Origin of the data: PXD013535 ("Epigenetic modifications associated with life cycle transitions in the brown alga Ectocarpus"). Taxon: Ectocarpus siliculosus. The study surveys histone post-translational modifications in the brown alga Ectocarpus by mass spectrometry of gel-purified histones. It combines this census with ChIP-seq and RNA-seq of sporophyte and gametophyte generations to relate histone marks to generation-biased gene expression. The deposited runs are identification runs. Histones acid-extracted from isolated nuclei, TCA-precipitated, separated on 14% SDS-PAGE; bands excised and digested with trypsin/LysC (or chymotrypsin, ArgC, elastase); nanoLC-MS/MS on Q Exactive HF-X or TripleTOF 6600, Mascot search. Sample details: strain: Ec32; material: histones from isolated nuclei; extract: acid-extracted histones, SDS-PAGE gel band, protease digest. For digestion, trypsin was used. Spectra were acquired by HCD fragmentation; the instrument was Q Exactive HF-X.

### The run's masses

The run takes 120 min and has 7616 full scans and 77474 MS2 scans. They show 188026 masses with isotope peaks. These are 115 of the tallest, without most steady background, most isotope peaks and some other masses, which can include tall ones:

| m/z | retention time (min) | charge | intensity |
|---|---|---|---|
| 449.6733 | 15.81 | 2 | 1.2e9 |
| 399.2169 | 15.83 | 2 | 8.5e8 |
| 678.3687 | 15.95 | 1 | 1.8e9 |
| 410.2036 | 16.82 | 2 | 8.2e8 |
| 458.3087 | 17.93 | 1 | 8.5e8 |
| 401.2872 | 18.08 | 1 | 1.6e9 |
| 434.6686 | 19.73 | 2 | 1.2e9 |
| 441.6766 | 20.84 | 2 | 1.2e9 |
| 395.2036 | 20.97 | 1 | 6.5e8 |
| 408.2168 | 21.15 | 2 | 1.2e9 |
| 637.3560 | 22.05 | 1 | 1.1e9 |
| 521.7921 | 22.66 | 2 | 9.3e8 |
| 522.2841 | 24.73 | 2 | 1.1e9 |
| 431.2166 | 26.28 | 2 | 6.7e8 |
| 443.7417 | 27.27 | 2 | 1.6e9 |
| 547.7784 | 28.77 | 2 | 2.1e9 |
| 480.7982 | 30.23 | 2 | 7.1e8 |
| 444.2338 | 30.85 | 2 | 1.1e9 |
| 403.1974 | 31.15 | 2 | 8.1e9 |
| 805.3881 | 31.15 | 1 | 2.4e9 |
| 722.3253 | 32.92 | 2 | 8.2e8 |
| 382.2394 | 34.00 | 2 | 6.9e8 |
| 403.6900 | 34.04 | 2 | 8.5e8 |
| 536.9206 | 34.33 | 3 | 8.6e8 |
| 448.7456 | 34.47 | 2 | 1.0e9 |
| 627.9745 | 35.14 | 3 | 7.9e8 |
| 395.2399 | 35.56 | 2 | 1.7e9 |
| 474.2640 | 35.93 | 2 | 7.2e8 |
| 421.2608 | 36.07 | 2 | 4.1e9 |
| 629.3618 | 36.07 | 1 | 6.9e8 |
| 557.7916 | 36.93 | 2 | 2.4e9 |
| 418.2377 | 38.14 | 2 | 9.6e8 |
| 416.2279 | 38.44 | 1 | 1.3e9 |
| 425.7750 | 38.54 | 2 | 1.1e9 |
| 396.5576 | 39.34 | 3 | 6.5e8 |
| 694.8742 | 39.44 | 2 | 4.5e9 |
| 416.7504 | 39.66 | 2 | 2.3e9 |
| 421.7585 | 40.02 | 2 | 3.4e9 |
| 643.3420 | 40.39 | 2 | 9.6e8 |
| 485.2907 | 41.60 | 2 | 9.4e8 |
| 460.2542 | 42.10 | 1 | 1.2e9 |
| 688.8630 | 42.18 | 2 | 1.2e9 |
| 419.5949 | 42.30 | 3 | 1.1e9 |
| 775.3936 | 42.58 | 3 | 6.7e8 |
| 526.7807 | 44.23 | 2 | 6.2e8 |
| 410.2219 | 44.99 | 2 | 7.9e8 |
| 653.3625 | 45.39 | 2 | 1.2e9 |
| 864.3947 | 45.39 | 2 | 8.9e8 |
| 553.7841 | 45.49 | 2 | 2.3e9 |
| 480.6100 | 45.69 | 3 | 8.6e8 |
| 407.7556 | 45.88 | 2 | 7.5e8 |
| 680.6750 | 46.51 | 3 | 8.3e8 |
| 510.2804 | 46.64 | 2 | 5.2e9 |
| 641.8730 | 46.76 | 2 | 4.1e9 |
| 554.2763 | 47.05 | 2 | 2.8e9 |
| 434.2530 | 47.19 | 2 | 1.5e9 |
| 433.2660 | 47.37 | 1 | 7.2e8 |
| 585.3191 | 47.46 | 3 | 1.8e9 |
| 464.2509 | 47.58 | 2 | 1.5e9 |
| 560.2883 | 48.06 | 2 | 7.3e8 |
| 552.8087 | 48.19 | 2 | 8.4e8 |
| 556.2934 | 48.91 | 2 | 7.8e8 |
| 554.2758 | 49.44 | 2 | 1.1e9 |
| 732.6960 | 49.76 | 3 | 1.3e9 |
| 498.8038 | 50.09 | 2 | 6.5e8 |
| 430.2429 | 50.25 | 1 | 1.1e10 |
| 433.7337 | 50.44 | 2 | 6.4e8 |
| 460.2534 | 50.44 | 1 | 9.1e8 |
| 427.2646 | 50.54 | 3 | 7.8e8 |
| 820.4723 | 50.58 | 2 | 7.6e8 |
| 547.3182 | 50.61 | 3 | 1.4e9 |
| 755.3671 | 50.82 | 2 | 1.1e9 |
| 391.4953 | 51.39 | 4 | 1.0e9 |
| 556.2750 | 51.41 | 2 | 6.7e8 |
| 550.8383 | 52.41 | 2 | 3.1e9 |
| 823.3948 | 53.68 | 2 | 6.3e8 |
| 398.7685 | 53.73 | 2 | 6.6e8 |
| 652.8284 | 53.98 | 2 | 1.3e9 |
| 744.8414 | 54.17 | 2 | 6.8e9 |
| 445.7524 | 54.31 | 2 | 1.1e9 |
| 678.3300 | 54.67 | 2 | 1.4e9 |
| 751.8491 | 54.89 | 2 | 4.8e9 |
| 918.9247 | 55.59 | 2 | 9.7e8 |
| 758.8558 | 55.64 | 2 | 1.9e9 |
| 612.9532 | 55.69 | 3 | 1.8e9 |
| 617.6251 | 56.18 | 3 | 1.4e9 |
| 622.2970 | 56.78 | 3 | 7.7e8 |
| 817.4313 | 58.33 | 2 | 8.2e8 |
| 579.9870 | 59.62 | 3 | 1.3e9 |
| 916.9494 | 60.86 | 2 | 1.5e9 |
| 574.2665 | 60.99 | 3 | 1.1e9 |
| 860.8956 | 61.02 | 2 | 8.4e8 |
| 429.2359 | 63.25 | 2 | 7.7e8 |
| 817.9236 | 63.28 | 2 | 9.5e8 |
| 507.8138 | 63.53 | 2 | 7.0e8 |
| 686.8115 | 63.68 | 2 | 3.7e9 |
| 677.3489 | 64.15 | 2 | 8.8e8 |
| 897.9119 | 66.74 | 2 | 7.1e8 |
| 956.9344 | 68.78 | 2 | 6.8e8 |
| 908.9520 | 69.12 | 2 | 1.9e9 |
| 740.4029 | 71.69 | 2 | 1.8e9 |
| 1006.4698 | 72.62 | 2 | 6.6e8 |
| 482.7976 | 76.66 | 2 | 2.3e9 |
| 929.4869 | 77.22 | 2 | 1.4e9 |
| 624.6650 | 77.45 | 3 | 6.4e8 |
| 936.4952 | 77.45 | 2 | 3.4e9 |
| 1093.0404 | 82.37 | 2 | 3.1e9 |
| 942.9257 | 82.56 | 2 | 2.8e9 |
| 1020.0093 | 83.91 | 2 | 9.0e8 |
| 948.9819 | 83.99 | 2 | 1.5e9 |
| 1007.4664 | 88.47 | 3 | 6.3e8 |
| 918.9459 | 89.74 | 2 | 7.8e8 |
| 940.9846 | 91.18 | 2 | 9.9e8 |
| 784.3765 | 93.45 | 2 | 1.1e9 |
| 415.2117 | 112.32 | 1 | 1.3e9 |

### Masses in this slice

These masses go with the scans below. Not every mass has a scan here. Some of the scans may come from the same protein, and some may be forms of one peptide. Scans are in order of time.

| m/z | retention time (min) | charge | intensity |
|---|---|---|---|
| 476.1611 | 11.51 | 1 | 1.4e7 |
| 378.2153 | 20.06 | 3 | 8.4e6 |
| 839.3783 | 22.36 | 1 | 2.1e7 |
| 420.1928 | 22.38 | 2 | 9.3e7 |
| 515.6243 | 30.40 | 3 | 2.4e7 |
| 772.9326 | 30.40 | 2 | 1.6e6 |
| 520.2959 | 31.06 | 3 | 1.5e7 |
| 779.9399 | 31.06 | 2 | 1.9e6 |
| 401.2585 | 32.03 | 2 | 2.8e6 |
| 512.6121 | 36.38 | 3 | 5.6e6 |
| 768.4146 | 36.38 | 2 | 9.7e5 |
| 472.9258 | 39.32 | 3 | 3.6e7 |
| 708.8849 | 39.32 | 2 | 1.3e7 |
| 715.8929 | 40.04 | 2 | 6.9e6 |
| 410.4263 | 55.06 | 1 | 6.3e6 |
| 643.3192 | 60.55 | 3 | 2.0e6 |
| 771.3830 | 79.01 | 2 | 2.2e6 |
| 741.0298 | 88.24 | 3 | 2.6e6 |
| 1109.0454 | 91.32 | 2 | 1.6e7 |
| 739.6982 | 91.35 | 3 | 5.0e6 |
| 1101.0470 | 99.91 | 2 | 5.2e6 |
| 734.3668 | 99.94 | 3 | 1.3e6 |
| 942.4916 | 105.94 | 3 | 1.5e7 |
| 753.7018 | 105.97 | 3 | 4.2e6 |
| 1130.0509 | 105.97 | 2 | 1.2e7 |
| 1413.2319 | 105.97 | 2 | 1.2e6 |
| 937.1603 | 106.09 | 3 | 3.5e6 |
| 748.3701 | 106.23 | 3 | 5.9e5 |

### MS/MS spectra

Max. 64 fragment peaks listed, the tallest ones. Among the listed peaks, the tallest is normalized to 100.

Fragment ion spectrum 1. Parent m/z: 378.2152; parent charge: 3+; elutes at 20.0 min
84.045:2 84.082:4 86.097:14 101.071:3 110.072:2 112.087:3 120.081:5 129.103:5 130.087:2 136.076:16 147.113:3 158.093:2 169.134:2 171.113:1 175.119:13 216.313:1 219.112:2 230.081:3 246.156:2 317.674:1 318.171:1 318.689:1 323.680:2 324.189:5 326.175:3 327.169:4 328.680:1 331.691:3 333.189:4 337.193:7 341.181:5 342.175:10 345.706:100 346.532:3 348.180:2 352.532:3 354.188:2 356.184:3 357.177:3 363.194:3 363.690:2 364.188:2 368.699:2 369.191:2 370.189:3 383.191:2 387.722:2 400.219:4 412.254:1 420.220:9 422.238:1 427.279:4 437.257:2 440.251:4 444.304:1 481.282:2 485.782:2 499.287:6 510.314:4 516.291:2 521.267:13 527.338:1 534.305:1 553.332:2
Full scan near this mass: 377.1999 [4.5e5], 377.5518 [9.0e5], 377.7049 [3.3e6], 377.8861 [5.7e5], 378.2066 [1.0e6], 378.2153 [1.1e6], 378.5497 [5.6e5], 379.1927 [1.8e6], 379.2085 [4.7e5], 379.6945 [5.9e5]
Proposed sequence: RWRTLSSAR
Match confidence: moderate
Other contenders: none
Protein: Uncharacterized protein (Esi_0051_0062, D7G3H7), if the peptide is right
Peak labels: y1 175.119, y2 246.156, y3 333.189, y4 420.220, y6(2+) 317.674, b3 499.287, y1-NH3 158.093, b3-H2O 481.282, immonium L/I 86.097, immonium R-NH3 112.087

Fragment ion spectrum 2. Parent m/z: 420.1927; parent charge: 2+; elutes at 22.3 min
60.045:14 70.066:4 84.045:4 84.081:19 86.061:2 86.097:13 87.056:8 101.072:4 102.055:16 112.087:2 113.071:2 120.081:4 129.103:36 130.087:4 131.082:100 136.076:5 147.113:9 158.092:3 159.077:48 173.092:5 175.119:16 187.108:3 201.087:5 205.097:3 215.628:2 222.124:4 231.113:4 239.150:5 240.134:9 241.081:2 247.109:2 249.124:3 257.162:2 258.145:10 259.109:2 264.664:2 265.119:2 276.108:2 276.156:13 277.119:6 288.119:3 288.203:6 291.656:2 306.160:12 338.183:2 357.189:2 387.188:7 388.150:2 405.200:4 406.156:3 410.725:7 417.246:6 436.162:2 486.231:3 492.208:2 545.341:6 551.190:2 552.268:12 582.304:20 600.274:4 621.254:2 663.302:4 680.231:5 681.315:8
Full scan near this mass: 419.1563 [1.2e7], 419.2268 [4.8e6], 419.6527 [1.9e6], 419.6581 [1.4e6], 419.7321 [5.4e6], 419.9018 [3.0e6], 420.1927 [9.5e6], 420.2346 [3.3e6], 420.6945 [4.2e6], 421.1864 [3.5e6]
Proposed sequence: SAEFEEK
Match confidence: very high
Other contenders: none
Protein: Photosystem I reaction center subunit II (psaD, D1J785)
Peak labels: y1 147.113, y2 276.156, y3 405.200, y4 552.268, y5 681.315, b2 159.077, b3 288.119, y1-H2O 129.103, y1-NH3 130.087, y2-H2O 258.145, y3-H2O 387.188, y5-H2O 663.302, a1 60.045, a2 131.082, internal AE-CO 173.092, internal AE 201.087, internal EF-CO 249.124, internal EF-H2O 259.109, internal EF 277.119, immonium E-H2O 84.045, immonium K-NH3 84.081, immonium E 102.055, immonium F 120.081
Likely interfering peptide: RAEENLKEIR [z=3] - y1 175.119, y2 288.203, b3 357.189, y3 417.246, b4 486.231, y4 545.341, b5 600.274

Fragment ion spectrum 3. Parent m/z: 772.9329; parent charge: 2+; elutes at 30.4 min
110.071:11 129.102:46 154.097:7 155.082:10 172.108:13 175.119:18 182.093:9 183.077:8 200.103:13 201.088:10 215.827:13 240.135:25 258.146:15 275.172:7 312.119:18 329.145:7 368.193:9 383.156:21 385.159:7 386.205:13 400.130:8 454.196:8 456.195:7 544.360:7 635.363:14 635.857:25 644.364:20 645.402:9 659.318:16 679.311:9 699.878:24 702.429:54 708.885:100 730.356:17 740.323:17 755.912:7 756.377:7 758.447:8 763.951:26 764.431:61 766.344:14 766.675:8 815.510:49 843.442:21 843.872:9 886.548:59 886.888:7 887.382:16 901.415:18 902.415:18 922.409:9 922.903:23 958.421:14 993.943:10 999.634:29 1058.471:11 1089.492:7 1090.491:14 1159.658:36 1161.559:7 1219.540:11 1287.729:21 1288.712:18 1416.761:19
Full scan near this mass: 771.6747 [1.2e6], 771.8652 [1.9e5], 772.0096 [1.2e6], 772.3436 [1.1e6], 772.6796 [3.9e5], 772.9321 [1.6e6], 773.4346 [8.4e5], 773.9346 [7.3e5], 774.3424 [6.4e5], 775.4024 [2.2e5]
Proposed sequence: KEQC[Carbamidomethyl]LALGTQLRK
Match confidence: very high
Other contenders: none
Protein: Photosystem I reaction center subunit II (psaD, D1J785)
Peak labels: y4 544.360, y5 645.402, y6 702.429, y7 815.510, y8 886.548, y9 999.634, y10 1159.658, y11 1287.729, y11(2+) 644.364, y12 1416.761, y12(2+) 708.885, b2 258.146, b3 386.205, b5 659.318, b6 730.356, b7 843.442, b12(2+) 699.878, y1-H2O 129.102, y11-H2O(2+) 635.363, y11-NH3(2+) 635.857, b2-H2O 240.135, b3-H2O 368.193, precursor-NH3(2+) 764.431
Likely interfering peptide: QAEAAASGGGSAHESTPEGQEWR [z=3] - y1 175.119, b2 200.103, b3 329.145, b11 887.382, y7 901.415, b12 958.421, y9 1089.492

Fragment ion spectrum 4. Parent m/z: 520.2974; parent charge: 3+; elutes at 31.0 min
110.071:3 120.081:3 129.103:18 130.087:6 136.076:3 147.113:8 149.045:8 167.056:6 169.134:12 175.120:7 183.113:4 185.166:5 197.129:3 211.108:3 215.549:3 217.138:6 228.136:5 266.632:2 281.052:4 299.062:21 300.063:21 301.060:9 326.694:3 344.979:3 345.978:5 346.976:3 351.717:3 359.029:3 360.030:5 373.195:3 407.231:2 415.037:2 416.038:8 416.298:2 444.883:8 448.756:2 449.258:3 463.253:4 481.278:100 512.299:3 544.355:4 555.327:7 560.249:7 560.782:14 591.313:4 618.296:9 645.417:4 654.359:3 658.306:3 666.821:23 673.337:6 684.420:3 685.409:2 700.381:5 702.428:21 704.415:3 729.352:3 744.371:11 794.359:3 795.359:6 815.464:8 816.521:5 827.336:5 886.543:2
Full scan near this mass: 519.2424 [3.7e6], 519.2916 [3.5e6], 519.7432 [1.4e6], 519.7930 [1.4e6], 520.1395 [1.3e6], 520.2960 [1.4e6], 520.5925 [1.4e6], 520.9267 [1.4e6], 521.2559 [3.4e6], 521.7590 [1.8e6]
Compared with scan 3, this peptide measures about 14.02 Da heavier. Recurring here: that scan's y4, y6 and y8. Moved by the same mass: scan 3's b5 to 673.337, b6 to 744.371.
Proposed sequence: KEQC[Propionamide]LALGTQLRK
Match confidence: moderate
Other contenders: none
Protein: Photosystem I reaction center subunit II (psaD, D1J785), if the peptide is right
Peak labels: y1 147.113, y3 416.298, y4 544.355, y6 702.428, y6(2+) 351.717, y8 886.543, b4 560.249, b5 673.337, b6 744.371, y1-H2O 129.103, y1-NH3 130.087, y6-H2O 684.420, y6-NH3 685.409

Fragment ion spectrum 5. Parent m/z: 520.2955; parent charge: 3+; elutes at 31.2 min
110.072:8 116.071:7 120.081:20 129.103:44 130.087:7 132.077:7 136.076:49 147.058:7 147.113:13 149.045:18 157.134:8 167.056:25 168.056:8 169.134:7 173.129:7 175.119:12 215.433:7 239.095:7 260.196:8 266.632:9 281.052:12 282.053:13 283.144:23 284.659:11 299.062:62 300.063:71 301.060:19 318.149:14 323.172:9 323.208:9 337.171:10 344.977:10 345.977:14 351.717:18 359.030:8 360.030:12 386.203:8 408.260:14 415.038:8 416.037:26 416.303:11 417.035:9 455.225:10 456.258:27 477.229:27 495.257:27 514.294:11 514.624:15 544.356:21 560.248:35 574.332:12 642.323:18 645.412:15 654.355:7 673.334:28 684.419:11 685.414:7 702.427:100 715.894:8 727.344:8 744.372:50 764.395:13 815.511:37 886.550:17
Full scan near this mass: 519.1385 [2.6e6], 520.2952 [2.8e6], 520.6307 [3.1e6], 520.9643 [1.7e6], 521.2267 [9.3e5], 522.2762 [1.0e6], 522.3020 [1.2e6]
Compared with scan 3, the neutral mass is about 14.01 Da heavier. Shared peaks include scan 3's b3, y4, y6, y7 and y8. Moved by the same mass, divided by the ion's charge: scan 3's b5 to 673.334, b6 to 744.372, y12(2+) to 715.894.
Proposed sequence: KEQC[Propionamide]LALGTQLRK
Match confidence: high
Other contenders: none
Protein: Photosystem I reaction center subunit II (psaD, D1J785)
Peak labels: y1 147.113, y3 416.303, y4 544.356, y5(2+) 323.208, y6 702.427, y6(2+) 351.717, y7 815.511, y7(2+) 408.260, y8 886.550, y12(2+) 715.894, b3 386.203, b4 560.248, b5 673.334, b5(2+) 337.171, b6 744.372, y1-H2O 129.103, y1-NH3 130.087, y6-H2O 684.419, b6-NH3 727.344, precursor-H2O(3+) 514.294, precursor-NH3(3+) 514.624

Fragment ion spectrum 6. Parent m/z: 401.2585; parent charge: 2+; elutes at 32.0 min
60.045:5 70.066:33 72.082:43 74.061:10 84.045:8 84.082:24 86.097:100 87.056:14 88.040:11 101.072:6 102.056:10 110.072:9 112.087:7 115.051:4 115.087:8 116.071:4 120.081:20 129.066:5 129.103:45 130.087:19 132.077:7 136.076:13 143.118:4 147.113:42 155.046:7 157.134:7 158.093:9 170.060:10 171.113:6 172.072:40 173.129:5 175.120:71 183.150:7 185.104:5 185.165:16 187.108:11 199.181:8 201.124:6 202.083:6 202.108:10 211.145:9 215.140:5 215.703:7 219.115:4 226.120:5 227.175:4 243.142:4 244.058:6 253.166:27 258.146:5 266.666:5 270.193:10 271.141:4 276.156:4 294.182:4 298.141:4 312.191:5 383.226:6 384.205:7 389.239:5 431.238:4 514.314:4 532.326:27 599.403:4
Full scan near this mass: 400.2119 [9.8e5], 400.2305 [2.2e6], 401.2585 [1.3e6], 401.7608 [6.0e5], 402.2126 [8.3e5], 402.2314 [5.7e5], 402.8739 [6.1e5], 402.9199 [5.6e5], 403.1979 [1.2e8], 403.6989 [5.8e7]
Proposed sequence: unassigned

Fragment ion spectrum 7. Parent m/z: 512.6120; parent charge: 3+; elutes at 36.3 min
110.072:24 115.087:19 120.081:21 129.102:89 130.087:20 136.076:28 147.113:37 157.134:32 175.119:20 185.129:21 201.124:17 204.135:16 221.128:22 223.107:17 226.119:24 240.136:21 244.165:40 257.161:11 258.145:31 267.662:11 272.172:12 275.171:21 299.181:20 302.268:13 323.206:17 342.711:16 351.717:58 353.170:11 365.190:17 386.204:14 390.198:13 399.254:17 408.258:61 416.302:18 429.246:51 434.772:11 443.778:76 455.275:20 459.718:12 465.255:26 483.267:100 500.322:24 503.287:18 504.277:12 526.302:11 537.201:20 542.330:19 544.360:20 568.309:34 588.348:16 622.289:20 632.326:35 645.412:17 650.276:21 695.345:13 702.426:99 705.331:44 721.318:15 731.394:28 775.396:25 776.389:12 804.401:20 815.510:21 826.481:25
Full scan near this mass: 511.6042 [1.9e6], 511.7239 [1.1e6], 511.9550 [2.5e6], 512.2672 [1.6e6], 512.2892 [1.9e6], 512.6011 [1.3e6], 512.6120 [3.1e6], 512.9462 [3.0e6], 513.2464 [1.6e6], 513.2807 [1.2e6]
Relative to scan 3, this peptide measures about 9.04 Da lighter. Recurring here: scan 3's b2, b3, y4, y5, y6 and y7. Shifted by that mass: that scan's b5 to 650.276, b6 to 721.318.
Proposed sequence: KEQC[Trioxidation]LALGTQLRK
Match confidence: high
Other contenders: none
Protein: Photosystem I reaction center subunit II (psaD, D1J785)
Peak labels: y1 147.113, y3 416.302, y4 544.360, y5 645.412, y5(2+) 323.206, y6 702.426, y6(2+) 351.717, y7 815.510, y7(2+) 408.258, y8(2+) 443.778, y9(2+) 500.322, b2 258.145, b3 386.204, b4 537.201, b5 650.276, b6 721.318, y1-H2O 129.102, y1-NH3 130.087, y6-H2O(2+) 342.711, y7-H2O(2+) 399.254, y8-H2O(2+) 434.772, b2-H2O 240.136, a5 622.289

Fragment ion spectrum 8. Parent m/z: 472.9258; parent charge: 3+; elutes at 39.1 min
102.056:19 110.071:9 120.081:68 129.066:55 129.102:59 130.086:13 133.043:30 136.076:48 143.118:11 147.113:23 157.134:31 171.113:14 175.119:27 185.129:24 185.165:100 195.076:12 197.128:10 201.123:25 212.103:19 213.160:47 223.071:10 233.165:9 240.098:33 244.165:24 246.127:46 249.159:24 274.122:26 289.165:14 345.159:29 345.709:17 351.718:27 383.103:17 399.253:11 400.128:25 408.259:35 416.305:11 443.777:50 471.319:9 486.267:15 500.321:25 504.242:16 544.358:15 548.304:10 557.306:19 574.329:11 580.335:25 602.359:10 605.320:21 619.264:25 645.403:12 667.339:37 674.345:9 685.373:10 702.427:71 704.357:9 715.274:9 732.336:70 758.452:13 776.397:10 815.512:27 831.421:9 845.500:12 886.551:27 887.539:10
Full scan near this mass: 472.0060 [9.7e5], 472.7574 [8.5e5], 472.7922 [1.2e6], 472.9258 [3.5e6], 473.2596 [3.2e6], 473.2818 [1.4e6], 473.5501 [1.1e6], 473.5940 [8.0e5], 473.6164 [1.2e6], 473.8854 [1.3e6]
Relative to scan 3, this peptide measures about 128.10 Da lighter. Recurring here: scan 3's y4, y5, y6, y7 and y8.
Proposed sequence: EQC[Carbamidomethyl]LALGTQLRK
Match confidence: very high
Other contenders: none
Protein: Photosystem I reaction center subunit II (psaD, D1J785)
Peak labels: y1 147.113, y4 544.358, y5 645.403, y6 702.427, y6(2+) 351.718, y7 815.512, y7(2+) 408.259, y8 886.551, y8(2+) 443.777, y9(2+) 500.321, y10(2+) 580.335, y1-H2O 129.102, y1-NH3 130.086, y7-H2O(2+) 399.253, b2-H2O 240.098, b3-H2O 400.128, a1 102.056, internal C[Carbamidomethyl]LA 345.159, immonium C(cam) 133.043

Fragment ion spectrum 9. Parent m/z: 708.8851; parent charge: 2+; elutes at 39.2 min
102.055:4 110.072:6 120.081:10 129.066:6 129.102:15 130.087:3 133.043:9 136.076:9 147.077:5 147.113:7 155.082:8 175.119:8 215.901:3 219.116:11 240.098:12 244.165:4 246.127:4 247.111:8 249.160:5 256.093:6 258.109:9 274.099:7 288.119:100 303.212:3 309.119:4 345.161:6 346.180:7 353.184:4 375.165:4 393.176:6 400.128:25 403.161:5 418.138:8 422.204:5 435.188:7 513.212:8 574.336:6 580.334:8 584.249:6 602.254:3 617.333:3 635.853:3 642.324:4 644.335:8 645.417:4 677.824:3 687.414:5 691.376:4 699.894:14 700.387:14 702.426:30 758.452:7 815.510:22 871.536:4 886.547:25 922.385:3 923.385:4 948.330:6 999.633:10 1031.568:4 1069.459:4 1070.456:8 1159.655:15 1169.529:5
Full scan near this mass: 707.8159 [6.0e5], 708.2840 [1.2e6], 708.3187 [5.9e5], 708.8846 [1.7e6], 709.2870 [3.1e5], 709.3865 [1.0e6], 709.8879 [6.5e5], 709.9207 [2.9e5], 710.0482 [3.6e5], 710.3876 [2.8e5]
Same neutral mass as scan 8, at another charge and at about the same time. Shared peaks include scan 8's y1, y6, y7, y8 and y10(2+).
Proposed sequence: EQC[Carbamidomethyl]LALGTQLRK
Match confidence: very high
Other contenders: none
Protein: Photosystem I reaction center subunit II (psaD, D1J785)
Peak labels: y1 147.113, y2 303.212, y6 702.426, y7 815.510, y8 886.547, y9 999.633, y10 1159.655, y10(2+) 580.334, b2 258.109, b3 418.138, b5 602.254, y1-H2O 129.102, y1-NH3 130.087, y11-NH3(2+) 635.853, b2-H2O 240.098, b3-H2O 400.128, b4-H2O 513.212, b5-H2O 584.249, a1 102.055, internal C[Carbamidomethyl]LA 345.161, immonium C(cam) 133.043

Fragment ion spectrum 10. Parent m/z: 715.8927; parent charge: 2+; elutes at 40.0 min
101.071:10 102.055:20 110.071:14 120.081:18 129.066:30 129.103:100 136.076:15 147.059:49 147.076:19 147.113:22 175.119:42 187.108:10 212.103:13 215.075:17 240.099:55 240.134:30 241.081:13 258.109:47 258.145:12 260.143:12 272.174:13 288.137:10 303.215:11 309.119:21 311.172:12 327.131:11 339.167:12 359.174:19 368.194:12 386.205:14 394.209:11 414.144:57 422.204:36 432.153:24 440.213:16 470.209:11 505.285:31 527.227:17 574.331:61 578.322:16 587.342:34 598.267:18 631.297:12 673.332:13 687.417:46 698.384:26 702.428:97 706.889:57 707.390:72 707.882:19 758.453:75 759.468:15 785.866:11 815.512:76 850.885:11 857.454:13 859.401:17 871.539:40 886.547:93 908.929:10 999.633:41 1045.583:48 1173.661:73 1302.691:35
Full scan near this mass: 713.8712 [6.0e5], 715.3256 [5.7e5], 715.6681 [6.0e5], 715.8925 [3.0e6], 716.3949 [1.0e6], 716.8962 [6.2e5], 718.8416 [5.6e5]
Proposed sequence: none found

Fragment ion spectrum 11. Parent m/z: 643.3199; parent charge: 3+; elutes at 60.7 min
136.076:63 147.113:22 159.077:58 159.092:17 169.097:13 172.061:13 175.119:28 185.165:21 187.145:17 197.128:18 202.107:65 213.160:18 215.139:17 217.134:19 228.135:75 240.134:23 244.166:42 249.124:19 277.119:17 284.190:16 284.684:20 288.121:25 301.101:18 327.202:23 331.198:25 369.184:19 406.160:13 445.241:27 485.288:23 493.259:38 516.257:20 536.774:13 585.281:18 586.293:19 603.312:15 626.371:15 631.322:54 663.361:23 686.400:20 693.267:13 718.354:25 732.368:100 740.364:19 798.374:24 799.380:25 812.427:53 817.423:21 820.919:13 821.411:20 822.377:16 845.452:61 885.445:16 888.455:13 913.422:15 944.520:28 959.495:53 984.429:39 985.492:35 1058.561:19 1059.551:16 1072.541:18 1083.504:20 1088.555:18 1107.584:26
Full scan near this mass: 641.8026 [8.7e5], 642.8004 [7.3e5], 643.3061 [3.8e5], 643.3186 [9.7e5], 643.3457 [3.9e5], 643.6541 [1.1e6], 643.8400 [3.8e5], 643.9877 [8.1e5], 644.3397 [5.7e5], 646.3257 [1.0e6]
Compared with scan 2, the neutral mass is about 1088.57 Da heavier. The peaks in common include scan 2's b2, b3 and y1.
Proposed sequence: SAEFEEKYVITWNSPK
Match confidence: very high
Other contenders: none
Protein: Photosystem I reaction center subunit II (psaD, D1J785)
Peak labels: y1 147.113, y2 244.166, y3 331.198, y4 445.241, y5 631.322, y6 732.368, y7 845.452, y8 944.520, y9 1107.584, y13(2+) 820.919, y14(2+) 885.445, b2 159.077, b3 288.121, b6 693.267, b8 984.429, b9 1083.504, b13(2+) 799.380, internal EFE 406.160, immonium Y 136.076, immonium W 159.092

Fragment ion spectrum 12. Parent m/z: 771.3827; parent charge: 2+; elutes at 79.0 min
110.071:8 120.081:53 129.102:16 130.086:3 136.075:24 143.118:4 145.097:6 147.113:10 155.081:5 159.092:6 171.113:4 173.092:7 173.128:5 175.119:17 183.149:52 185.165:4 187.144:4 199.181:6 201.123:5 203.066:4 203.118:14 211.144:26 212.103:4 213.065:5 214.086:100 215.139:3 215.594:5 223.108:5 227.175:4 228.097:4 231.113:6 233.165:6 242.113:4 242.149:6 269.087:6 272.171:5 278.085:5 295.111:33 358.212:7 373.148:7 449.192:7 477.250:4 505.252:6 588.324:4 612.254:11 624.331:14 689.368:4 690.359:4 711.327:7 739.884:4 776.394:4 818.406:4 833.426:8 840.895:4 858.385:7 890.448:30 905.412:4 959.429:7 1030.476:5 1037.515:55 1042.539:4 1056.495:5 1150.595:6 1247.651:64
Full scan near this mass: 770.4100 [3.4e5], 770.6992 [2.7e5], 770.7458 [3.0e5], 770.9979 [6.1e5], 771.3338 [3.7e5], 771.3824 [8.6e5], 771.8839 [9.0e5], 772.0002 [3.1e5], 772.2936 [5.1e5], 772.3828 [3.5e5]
Proposed sequence: FM[Oxidation]PIFGGSTGGWLR
Match confidence: very high
Other contenders: none
Protein: Photosystem I reaction center subunit II (psaD, D1J785)
Peak labels: y1 175.119, y5 588.324, y6 689.368, y8 833.426, y9 890.448, y10 1037.515, y11 1150.595, y12 1247.651, y12(2+) 624.331, b2 295.111, b4 505.252, b2-CH4SO 231.113, a4 477.250, internal PIF 358.212, immonium F 120.081, immonium W 159.092

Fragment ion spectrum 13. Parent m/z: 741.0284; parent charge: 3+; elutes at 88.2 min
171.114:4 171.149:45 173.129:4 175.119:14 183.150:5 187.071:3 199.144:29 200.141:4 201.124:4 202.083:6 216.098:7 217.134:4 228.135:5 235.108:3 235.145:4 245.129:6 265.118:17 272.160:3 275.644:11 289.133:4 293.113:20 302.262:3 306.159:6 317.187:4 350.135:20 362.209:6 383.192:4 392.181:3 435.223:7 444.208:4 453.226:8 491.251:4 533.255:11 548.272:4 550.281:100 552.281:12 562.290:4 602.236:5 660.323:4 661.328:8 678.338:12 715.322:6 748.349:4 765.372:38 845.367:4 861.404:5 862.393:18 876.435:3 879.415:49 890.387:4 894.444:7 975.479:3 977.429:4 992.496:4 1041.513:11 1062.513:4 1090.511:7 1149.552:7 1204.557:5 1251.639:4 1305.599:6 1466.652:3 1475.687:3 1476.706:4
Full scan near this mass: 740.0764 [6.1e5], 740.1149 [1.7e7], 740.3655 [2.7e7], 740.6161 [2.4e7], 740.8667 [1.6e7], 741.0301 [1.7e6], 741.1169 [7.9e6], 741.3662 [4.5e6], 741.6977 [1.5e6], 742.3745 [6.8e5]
Proposed sequence: SLYPSQFM[Oxidation]PIFGGSTGGW[Trp->Kynurenin]LR
Match confidence: very low
Other contenders: none
Protein: Photosystem I reaction center subunit II (psaD, D1J785), if the peptide is right
Peak labels: y1 175.119, y9 894.444, y10 1041.513, y12 1251.639, b2 201.124, b5 548.272, y9-H2O 876.435, a2 173.129

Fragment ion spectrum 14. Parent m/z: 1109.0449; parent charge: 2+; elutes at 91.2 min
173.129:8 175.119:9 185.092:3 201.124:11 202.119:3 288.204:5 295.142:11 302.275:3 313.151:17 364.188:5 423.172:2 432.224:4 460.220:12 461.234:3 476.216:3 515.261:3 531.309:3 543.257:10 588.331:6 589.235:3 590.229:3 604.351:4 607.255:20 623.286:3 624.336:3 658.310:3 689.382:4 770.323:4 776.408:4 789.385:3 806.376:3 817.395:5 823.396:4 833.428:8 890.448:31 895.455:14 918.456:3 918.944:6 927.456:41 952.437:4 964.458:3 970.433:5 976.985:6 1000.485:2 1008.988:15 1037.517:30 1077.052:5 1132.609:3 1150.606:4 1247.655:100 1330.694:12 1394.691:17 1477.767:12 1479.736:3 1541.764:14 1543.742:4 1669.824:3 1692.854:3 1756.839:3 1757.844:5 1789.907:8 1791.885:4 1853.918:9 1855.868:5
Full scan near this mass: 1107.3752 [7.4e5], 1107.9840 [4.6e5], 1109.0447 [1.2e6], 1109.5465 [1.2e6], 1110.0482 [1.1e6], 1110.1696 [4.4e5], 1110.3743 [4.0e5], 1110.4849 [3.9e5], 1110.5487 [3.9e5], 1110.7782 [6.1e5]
Compared with scan 12, the neutral mass is about 675.32 Da heavier. The peaks in common include that scan's y5, y6, y8, y9, y10, y11, y12 and y12(2+). Shifted by that mass: scan 12's b2 to 970.433 (b8 here).
Proposed sequence: SLYPSQFM[Oxidation]PIFGGSTGGWLR
Match confidence: very high
Other contenders: none
Protein: Photosystem I reaction center subunit II (psaD, D1J785)
Peak labels: y1 175.119, y2 288.204, y4 531.309, y5 588.331, y6 689.382, y7 776.408, y8 833.428, y9 890.448, y10 1037.517, y11 1150.606, y12 1247.655, y12(2+) 624.336, y13 1394.691, y14 1541.764, y15 1669.824, y16 1756.839, y17 1853.918, y17(2+) 927.456, y18(2+) 1008.988, b2 201.124, b3 364.188, b4 461.234, b7 823.396, b8 970.433, y13-CH4SO 1330.694, y14-CH4SO 1477.767, y16-CH4SO 1692.854, y17-CH4SO 1789.907, y17-CH4SO(2+) 895.455, y17-H2O(2+) 918.456, y17-NH3(2+) 918.944, y18-CH4SO(2+) 976.985, y18-NH3(2+) 1000.485, b7-NH3 806.376, b8-H2O 952.437, a2 173.129, precursor-CH4SO(2+) 1077.052, internal PS 185.092, internal PSQ-H2O 295.142, internal PSQ 313.151, internal QFM[Oxidation] 423.172, internal PSQF 460.220, internal YPSQ 476.216, internal PSQFM[Oxidation] 607.255, y16 isotope 1757.844

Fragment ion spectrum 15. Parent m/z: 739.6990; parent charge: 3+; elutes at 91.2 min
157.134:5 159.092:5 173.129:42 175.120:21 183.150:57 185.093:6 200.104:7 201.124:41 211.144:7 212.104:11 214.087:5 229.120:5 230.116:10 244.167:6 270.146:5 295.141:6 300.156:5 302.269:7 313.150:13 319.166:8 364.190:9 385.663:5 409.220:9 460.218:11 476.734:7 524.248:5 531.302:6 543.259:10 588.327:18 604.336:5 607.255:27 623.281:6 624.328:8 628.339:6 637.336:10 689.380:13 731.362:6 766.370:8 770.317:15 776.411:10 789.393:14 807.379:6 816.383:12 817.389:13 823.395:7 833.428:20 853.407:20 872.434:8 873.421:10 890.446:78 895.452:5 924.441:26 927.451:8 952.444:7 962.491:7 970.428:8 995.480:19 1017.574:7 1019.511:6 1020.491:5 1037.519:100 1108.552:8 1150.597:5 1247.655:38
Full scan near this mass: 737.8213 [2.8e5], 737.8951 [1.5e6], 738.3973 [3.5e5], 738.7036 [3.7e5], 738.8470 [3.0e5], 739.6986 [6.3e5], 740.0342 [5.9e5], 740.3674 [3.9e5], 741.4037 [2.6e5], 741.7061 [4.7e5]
The same neutral mass as scan 14, at another charge and at about the same time. Recurring here: scan 14's y7, y8, y9, y10, y11, y12, y12(2+) and y17(2+).
Proposed sequence: SLYPSQFM[Oxidation]PIFGGSTGGWLR
Match confidence: very high
Other contenders: none
Protein: Photosystem I reaction center subunit II (psaD, D1J785)
Peak labels: y1 175.120, y4 531.302, y5 588.327, y6 689.380, y7 776.411, y8 833.428, y9 890.446, y10 1037.519, y11 1150.597, y12 1247.655, y12(2+) 624.328, y17(2+) 927.451, b2 201.124, b3 364.190, b7 823.395, b8 970.428, y9-H2O 872.434, y9-NH3 873.421, y10-H2O 1019.511, y10-NH3 1020.491, y17-CH4SO(2+) 895.452, a2 173.129, internal PI-CO 183.150, internal PS 185.093, internal PI 211.144, internal PSQ-H2O 295.141, internal PSQ 313.150, internal PSQF 460.218, internal PSQFM[Oxidation] 607.255, immonium W 159.092

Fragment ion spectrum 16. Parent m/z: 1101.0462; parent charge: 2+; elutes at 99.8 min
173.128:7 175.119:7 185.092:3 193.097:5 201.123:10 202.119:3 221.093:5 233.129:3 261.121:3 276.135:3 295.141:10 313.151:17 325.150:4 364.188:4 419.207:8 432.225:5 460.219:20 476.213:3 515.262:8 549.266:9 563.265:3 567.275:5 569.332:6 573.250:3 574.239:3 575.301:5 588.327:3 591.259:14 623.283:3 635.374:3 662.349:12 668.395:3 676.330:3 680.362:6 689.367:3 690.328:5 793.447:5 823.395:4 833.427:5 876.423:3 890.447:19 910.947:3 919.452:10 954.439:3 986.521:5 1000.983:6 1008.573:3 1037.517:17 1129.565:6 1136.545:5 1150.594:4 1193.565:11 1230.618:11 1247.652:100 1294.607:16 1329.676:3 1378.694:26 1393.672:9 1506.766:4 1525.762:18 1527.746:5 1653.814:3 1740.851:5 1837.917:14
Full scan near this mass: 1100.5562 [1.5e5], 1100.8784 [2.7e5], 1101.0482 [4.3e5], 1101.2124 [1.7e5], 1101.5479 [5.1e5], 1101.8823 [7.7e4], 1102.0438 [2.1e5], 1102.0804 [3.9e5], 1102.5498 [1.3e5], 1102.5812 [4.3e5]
Against scan 15, this peptide measures about 16.00 Da lighter. The peaks in common include that scan's y1, y5, y6, y8, y9, y10, y11 and y12. Shifted by that mass, divided by the ion's charge: that scan's b8 to 954.439, y17(2+) to 919.452.
Proposed sequence: SLYPSQFMPIFGGSTGGWLR
Match confidence: very high
Other contenders: none
Protein: Photosystem I reaction center subunit II (psaD, D1J785)
Peak labels: y1 175.119, y5 588.327, y6 689.367, y8 833.427, y9 890.447, y10 1037.517, y11 1150.594, y12 1247.652, y13 1378.694, y14 1525.762, y15 1653.814, y16 1740.851, y17 1837.917, y17(2+) 919.452, y18(2+) 1000.983, b2 201.123, b3 364.188, b6 676.330, b7 823.395, b8 954.439, y12-NH3 1230.618, y17-NH3(2+) 910.947, b11-NH3 1294.607, a2 173.128, internal PS 185.092, internal YP-CO 233.129, internal YP 261.121, internal QF 276.135, internal PSQ-H2O 295.141, internal PSQ 313.151, internal PSQF 460.219, internal YPSQ 476.213, internal PSQFM 591.259

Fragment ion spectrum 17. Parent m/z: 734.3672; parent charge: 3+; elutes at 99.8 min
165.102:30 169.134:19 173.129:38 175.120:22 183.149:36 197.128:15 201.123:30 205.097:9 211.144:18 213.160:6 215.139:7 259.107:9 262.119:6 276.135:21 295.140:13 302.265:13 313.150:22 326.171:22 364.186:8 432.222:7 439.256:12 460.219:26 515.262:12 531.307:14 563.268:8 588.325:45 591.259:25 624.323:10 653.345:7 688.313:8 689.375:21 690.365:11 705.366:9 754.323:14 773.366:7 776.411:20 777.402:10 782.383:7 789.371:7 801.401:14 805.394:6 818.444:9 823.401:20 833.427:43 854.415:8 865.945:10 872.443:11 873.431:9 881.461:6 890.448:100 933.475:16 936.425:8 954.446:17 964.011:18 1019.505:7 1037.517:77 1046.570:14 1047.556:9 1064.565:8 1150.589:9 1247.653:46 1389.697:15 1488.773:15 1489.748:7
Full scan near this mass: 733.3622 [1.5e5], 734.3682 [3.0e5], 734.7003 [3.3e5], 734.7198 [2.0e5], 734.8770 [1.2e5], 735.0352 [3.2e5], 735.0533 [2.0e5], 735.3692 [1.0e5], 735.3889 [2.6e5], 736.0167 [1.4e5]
Same neutral mass as scan 16, in a different charge state and at about the same time. Shared peaks include scan 16's y1, y5, y6, y8, y9, y10, y11 and y12.
Proposed sequence: SLYPSQFMPIFGGSTGGWLR
Match confidence: very high
Other contenders: none
Protein: Photosystem I reaction center subunit II (psaD, D1J785)
Peak labels: y1 175.120, y4 531.307, y5 588.325, y6 689.375, y7 776.411, y8 833.427, y9 890.448, y10 1037.517, y11 1150.589, y12 1247.653, y12(2+) 624.323, b2 201.123, b3 364.186, b7 823.401, b8 954.446, y9-H2O 872.443, y9-NH3 873.431, y10-H2O 1019.505, b7-H2O 805.394, b8-H2O 936.425, a2 173.129, internal PI-CO 183.149, internal FG 205.097, internal PI 211.144, internal FGG 262.119, internal QF 276.135, internal PSQ-H2O 295.140, internal PSQ 313.150, internal PSQF 460.219, internal PSQFM 591.259, internal PSQFMP 688.313

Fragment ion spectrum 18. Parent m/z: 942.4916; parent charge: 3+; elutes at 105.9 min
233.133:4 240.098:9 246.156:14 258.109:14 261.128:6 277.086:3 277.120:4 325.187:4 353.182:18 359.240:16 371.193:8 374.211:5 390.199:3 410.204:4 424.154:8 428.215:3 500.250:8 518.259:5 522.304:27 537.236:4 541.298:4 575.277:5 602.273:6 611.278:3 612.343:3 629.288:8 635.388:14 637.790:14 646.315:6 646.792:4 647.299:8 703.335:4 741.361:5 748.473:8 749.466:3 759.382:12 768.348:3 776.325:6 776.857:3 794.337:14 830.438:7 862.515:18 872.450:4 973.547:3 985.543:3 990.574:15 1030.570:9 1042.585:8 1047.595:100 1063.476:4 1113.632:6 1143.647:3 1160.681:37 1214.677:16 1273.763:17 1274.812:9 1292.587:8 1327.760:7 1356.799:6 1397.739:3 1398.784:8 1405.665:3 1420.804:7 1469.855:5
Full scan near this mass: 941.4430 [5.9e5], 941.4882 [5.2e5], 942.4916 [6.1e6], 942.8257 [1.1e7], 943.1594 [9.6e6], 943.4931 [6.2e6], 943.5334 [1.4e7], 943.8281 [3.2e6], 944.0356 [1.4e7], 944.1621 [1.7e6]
Proposed sequence: EQLFEM[Oxidation]PTAGTALM[Oxidation]LLGQNLLYLAR
Match confidence: very high
Other contenders: none
Protein: Photosystem I reaction center subunit II (psaD, D1J785)
Peak labels: y2 246.156, y3 359.240, y4 522.304, y5 635.388, y6 748.473, y7 862.515, y8 990.574, y9 1047.595, y10 1160.681, y11 1273.763, y12 1420.804, b2 258.109, b3 371.193, b4 518.259, b5 647.299, b6 794.337, b9 1063.476, b12 1292.587, b13 1405.665, y8-NH3 973.547, y9-NH3 1030.570, y10-NH3 1143.647, y12-CH4SO 1356.799, b2-H2O 240.098, b3-H2O 353.182, b4-H2O 500.250, b5-H2O 629.288, b6-H2O 776.325, internal LM[Oxidation]-CO 233.133, internal LM[Oxidation] 261.128, internal EM[Oxidation] 277.086, internal FE 277.120, internal LM[Oxidation]L 374.211, internal FEM[Oxidation] 424.154, internal PTAGT 428.215, internal LFEM[Oxidation] 537.236

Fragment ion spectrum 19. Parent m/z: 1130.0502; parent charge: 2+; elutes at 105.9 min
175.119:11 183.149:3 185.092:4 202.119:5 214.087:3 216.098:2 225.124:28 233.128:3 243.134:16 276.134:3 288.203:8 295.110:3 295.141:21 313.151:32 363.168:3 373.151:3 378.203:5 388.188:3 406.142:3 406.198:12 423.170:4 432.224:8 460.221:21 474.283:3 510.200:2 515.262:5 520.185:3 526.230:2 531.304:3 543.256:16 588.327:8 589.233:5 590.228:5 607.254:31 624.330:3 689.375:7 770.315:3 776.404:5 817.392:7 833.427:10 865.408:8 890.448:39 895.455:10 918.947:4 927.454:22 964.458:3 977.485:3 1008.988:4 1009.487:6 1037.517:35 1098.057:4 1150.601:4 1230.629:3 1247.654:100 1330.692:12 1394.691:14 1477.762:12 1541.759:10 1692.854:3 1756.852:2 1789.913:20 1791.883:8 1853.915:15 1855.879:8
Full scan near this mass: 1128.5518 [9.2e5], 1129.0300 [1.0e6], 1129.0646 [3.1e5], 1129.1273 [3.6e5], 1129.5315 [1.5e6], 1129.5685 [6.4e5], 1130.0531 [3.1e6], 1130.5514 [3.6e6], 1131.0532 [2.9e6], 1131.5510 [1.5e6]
Compared with scan 14, the neutral mass is about 42.01 Da heavier. Shared peaks include scan 14's y12, y12(2+), y13, y14, y16, y17, y17(2+) and y18(2+). Moved by the same mass: scan 14's b2 to 243.134, b3 to 406.198, b7 to 865.408.
Proposed sequence: [Acetyl]-SLYPSQFM[Oxidation]PIFGGSTGGWLR
Match confidence: very high
Other contenders: none
Protein: Photosystem I reaction center subunit II (psaD, D1J785)
Peak labels: y1 175.119, y2 288.203, y3 474.283, y4 531.304, y5 588.327, y6 689.375, y7 776.404, y8 833.427, y9 890.448, y10 1037.517, y11 1150.601, y12 1247.654, y12(2+) 624.330, y13 1394.691, y14 1541.759, y16 1756.852, y17 1853.915, y17(2+) 927.454, y18(2+) 1008.988, b2 243.134, b3 406.198, b7 865.408, y12-NH3 1230.629, y13-CH4SO 1330.692, y14-CH4SO 1477.762, y16-CH4SO 1692.854, y17-CH4SO 1789.913, y17-CH4SO(2+) 895.455, y17-NH3(2+) 918.947, b2-H2O 225.124, b3-H2O 388.188, a3 378.203, precursor-CH4SO(2+) 1098.057, internal PS 185.092, internal SQ 216.098, internal QF 276.134, internal FM[Oxidation] 295.110, internal PSQ-H2O 295.141, internal PSQ 313.151, internal SQF 363.168, internal QFM[Oxidation] 423.170, internal PSQF 460.221, internal SQFM[Oxidation] 510.200, internal PSQFM[Oxidation] 607.254, y18(2+) isotope 1009.487

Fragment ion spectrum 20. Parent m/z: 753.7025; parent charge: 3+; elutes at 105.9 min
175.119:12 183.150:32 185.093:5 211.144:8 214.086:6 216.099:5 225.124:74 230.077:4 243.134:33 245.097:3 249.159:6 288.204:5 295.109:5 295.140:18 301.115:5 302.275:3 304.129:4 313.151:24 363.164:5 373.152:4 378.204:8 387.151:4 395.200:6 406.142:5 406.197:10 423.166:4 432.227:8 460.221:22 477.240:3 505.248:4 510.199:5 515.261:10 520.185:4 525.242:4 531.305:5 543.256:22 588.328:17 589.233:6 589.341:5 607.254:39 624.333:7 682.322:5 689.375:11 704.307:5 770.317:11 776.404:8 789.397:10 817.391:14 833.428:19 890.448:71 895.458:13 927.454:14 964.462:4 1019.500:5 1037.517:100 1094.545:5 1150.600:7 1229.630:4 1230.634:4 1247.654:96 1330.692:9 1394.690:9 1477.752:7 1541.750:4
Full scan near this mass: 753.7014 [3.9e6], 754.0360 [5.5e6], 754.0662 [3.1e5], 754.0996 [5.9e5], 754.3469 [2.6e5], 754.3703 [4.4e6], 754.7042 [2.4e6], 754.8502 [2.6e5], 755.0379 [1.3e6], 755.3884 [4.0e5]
The same neutral mass as scan 19, in a different charge state and at about the same time. Shared peaks include that scan's y9, y10, y11, y12, y12(2+), y13, y14 and y17(2+).
Proposed sequence: [Acetyl]-SLYPSQFM[Oxidation]PIFGGSTGGWLR
Match confidence: very high
Other contenders: none
Protein: Photosystem I reaction center subunit II (psaD, D1J785)
Peak labels: y1 175.119, y2 288.204, y4 531.305, y5 588.328, y6 689.375, y7 776.404, y8 833.428, y9 890.448, y10 1037.517, y11 1150.600, y12 1247.654, y12(2+) 624.333, y13 1394.690, y14 1541.750, y17(2+) 927.454, b2 243.134, b3 406.197, y10-H2O 1019.500, y12-NH3 1230.634, y13-CH4SO 1330.692, y14-CH4SO 1477.752, y17-CH4SO(2+) 895.458, b2-H2O 225.124, a3 378.204, internal PI-CO 183.150, internal PS 185.093, internal PI 211.144, internal SQ 216.099, internal M[Oxidation]P 245.097, internal FM[Oxidation] 295.109, internal PSQ-H2O 295.140, internal PSQ 313.151, internal SQF 363.164, internal PSQF 460.221, internal FM[Oxidation]PI 505.248, internal SQFM[Oxidation] 510.199, internal PSQFM[Oxidation] 607.254, internal PSQFM[Oxidation]P 704.307

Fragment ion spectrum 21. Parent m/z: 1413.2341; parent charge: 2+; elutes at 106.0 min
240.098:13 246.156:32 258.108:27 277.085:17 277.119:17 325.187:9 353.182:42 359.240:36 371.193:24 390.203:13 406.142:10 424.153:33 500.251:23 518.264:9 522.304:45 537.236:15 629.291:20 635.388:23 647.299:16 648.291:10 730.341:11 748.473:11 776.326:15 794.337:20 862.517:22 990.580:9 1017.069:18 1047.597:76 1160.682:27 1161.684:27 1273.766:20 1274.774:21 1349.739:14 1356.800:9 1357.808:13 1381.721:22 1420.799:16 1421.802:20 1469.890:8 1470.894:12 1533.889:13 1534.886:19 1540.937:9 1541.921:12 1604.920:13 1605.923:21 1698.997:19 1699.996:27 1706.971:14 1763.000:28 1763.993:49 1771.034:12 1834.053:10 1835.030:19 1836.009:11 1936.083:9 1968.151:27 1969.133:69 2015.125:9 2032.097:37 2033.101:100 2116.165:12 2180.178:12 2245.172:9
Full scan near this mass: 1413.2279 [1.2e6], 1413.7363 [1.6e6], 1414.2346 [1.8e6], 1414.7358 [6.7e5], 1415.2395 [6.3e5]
The same neutral mass as scan 18, at another charge and at about the same time. Recurring here: scan 18's y5, y6, y7, y8, y9, y10, y11 and y12.
Proposed sequence: EQLFEM[Oxidation]PTAGTALM[Oxidation]LLGQNLLYLAR
Match confidence: very high
Other contenders: none
Protein: Photosystem I reaction center subunit II (psaD, D1J785)
Peak labels: y2 246.156, y3 359.240, y4 522.304, y5 635.388, y6 748.473, y7 862.517, y8 990.580, y9 1047.597, y10 1160.682, y11 1273.766, y12 1420.799, y13 1533.889, y14 1604.920, y16 1763.000, b2 258.108, b3 371.193, b4 518.264, b5 647.299, b6 794.337, y12-CH4SO 1356.800, y13-CH4SO 1469.890, y16-CH4SO 1698.997, y19-NH3 2015.125, b2-H2O 240.098, b3-H2O 353.182, b4-H2O 500.251, b5-H2O 629.291, b6-CH4SO 730.341, b6-H2O 776.326, internal EM[Oxidation] 277.085, internal FE 277.119, internal LFE 390.203, internal FEM[Oxidation]-H2O 406.142, internal FEM[Oxidation] 424.153, internal LFEM[Oxidation] 537.236, y10 isotope 1161.684, y11 isotope 1274.774, y12-CH4SO isotope 1357.808, y12 isotope 1421.802, y13-CH4SO isotope 1470.894, y13 isotope 1534.886, y14 isotope 1605.923, y16-CH4SO isotope 1699.996, y16 isotope 1763.993

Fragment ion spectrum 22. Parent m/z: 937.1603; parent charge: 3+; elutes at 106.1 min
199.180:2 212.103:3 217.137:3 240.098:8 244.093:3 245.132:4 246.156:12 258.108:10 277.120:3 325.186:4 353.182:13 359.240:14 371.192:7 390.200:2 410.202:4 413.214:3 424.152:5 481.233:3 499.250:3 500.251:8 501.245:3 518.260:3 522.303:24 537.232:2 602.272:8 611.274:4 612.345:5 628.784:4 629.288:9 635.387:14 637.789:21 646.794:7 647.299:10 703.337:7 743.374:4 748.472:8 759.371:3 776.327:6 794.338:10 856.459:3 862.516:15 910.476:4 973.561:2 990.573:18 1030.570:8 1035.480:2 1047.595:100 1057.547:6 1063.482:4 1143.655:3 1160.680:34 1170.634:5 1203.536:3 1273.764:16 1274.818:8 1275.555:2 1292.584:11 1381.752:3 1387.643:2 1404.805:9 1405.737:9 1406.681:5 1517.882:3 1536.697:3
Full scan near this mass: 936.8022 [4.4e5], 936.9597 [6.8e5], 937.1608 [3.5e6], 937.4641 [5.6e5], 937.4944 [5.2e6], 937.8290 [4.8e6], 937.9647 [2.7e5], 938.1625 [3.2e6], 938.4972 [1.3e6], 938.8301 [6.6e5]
Relative to scan 18, the neutral mass is about 15.99 Da lighter. Recurring here: that scan's y4, y5, y6, y7, y8, y9, y10 and y11. Shifted by that mass: that scan's y12 to 1404.805.
Proposed sequence: EQLFEM[Oxidation]PTAGTALMLLGQNLLYLAR
Match confidence: very high
Other contenders: none
Protein: Photosystem I reaction center subunit II (psaD, D1J785)
Peak labels: y2 246.156, y3 359.240, y4 522.303, y5 635.387, y6 748.472, y7 862.516, y8 990.573, y9 1047.595, y10 1160.680, y11 1273.764, y12 1404.805, y13 1517.882, b2 258.108, b3 371.192, b4 518.260, b5 647.299, b6 794.338, b9 1063.482, b12 1292.584, b14 1536.697, y9-NH3 1030.570, y10-NH3 1143.655, b2-H2O 240.098, b3-H2O 353.182, b4-H2O 500.251, b5-H2O 629.288, b6-H2O 776.327, b11-H2O 1203.536, b12-NH3 1275.555, a9 1035.480, internal LM-CO 217.137, internal LM 245.132, internal FE 277.120, internal LFE 390.200, internal LGQN 413.214, internal FEM[Oxidation] 424.152, internal PTAGTA 499.250

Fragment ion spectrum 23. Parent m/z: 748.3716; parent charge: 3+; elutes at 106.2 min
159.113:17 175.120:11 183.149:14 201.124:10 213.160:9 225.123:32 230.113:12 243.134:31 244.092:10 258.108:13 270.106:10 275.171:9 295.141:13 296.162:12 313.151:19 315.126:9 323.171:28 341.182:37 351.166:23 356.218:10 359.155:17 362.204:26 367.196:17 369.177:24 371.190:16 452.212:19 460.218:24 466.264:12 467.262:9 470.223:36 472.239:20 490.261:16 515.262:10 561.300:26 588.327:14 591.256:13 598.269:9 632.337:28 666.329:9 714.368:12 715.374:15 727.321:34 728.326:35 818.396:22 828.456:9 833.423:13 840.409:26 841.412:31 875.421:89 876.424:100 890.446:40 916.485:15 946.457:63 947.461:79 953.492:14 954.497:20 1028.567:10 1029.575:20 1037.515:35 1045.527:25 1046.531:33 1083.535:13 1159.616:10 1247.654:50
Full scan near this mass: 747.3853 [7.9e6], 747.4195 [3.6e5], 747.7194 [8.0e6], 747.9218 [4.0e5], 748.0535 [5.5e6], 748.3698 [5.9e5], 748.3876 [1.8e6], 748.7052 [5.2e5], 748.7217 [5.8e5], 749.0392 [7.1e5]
Compared with scan 20, the neutral mass is about 15.99 Da lighter. The peaks in common include scan 20's b2, y1, y5, y8, y9, y10 and y12.
Proposed sequence: [Acetyl]-SLYPSQFMPIFGGSTGGWLR
Match confidence: high
Other contenders: none
Protein: Photosystem I reaction center subunit II (psaD, D1J785)
Peak labels: y1 175.120, y5 588.327, y8 833.423, y9 890.446, y10 1037.515, y12 1247.654, b2 243.134, b2-H2O 225.123

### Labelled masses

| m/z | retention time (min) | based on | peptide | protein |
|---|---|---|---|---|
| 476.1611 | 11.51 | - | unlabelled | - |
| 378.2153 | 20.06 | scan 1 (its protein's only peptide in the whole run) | RWRTLSSAR (uncertain) | Uncharacterized protein (D7G3H7), if the peptide is right (rests on one peptide) |
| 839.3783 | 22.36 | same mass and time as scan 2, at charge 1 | SAEFEEK | psaD |
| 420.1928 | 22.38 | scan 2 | SAEFEEK | psaD |
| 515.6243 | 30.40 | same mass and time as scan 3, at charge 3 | KEQC[Carbamidomethyl]LALGTQLRK | psaD |
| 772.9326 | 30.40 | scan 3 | KEQC[Carbamidomethyl]LALGTQLRK | psaD |
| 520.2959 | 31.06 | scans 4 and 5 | KEQC[Propionamide]LALGTQLRK | psaD |
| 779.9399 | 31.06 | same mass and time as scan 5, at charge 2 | KEQC[Propionamide]LALGTQLRK | psaD |
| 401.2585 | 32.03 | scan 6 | unlabelled | - |
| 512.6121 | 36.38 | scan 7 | KEQC[Trioxidation]LALGTQLRK | psaD |
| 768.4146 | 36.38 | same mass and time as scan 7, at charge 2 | KEQC[Trioxidation]LALGTQLRK | psaD |
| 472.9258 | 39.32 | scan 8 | EQC[Carbamidomethyl]LALGTQLRK | psaD |
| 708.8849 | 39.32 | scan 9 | EQC[Carbamidomethyl]LALGTQLRK | psaD |
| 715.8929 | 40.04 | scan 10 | unlabelled | - |
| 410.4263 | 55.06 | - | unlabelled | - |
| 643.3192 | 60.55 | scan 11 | SAEFEEKYVITWNSPK | psaD |
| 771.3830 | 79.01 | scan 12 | FM[Oxidation]PIFGGSTGGWLR | psaD |
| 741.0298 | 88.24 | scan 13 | SLYPSQFM[Oxidation]PIFGGSTGGW[Trp->Kynurenin]LR (only a guess) | psaD, if the peptide is right |
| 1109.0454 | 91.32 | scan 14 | SLYPSQFM[Oxidation]PIFGGSTGGWLR | psaD |
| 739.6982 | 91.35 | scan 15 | SLYPSQFM[Oxidation]PIFGGSTGGWLR | psaD |
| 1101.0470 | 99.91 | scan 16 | SLYPSQFMPIFGGSTGGWLR | psaD |
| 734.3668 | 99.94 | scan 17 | SLYPSQFMPIFGGSTGGWLR | psaD |
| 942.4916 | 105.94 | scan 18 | EQLFEM[Oxidation]PTAGTALM[Oxidation]LLGQNLLYLAR | psaD |
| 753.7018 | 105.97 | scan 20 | [Acetyl]-SLYPSQFM[Oxidation]PIFGGSTGGWLR | psaD |
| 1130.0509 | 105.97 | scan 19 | [Acetyl]-SLYPSQFM[Oxidation]PIFGGSTGGWLR | psaD |
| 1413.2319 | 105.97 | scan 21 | EQLFEM[Oxidation]PTAGTALM[Oxidation]LLGQNLLYLAR | psaD |
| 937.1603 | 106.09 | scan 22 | EQLFEM[Oxidation]PTAGTALMLLGQNLLYLAR | psaD |
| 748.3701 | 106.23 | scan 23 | [Acetyl]-SLYPSQFMPIFGGSTGGWLR | psaD |

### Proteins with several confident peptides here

- Scans 2, 3, 5, 7, 8, 9, 11, 12, 14, 15, 16, 17, 18, 19, 20, 21, 22 and 23: 7 peptides of Photosystem I reaction center subunit II (psaD, D1J785). These scans cover residues 2-75 of its 132 residues. Scans 4 and 13 may belong here too.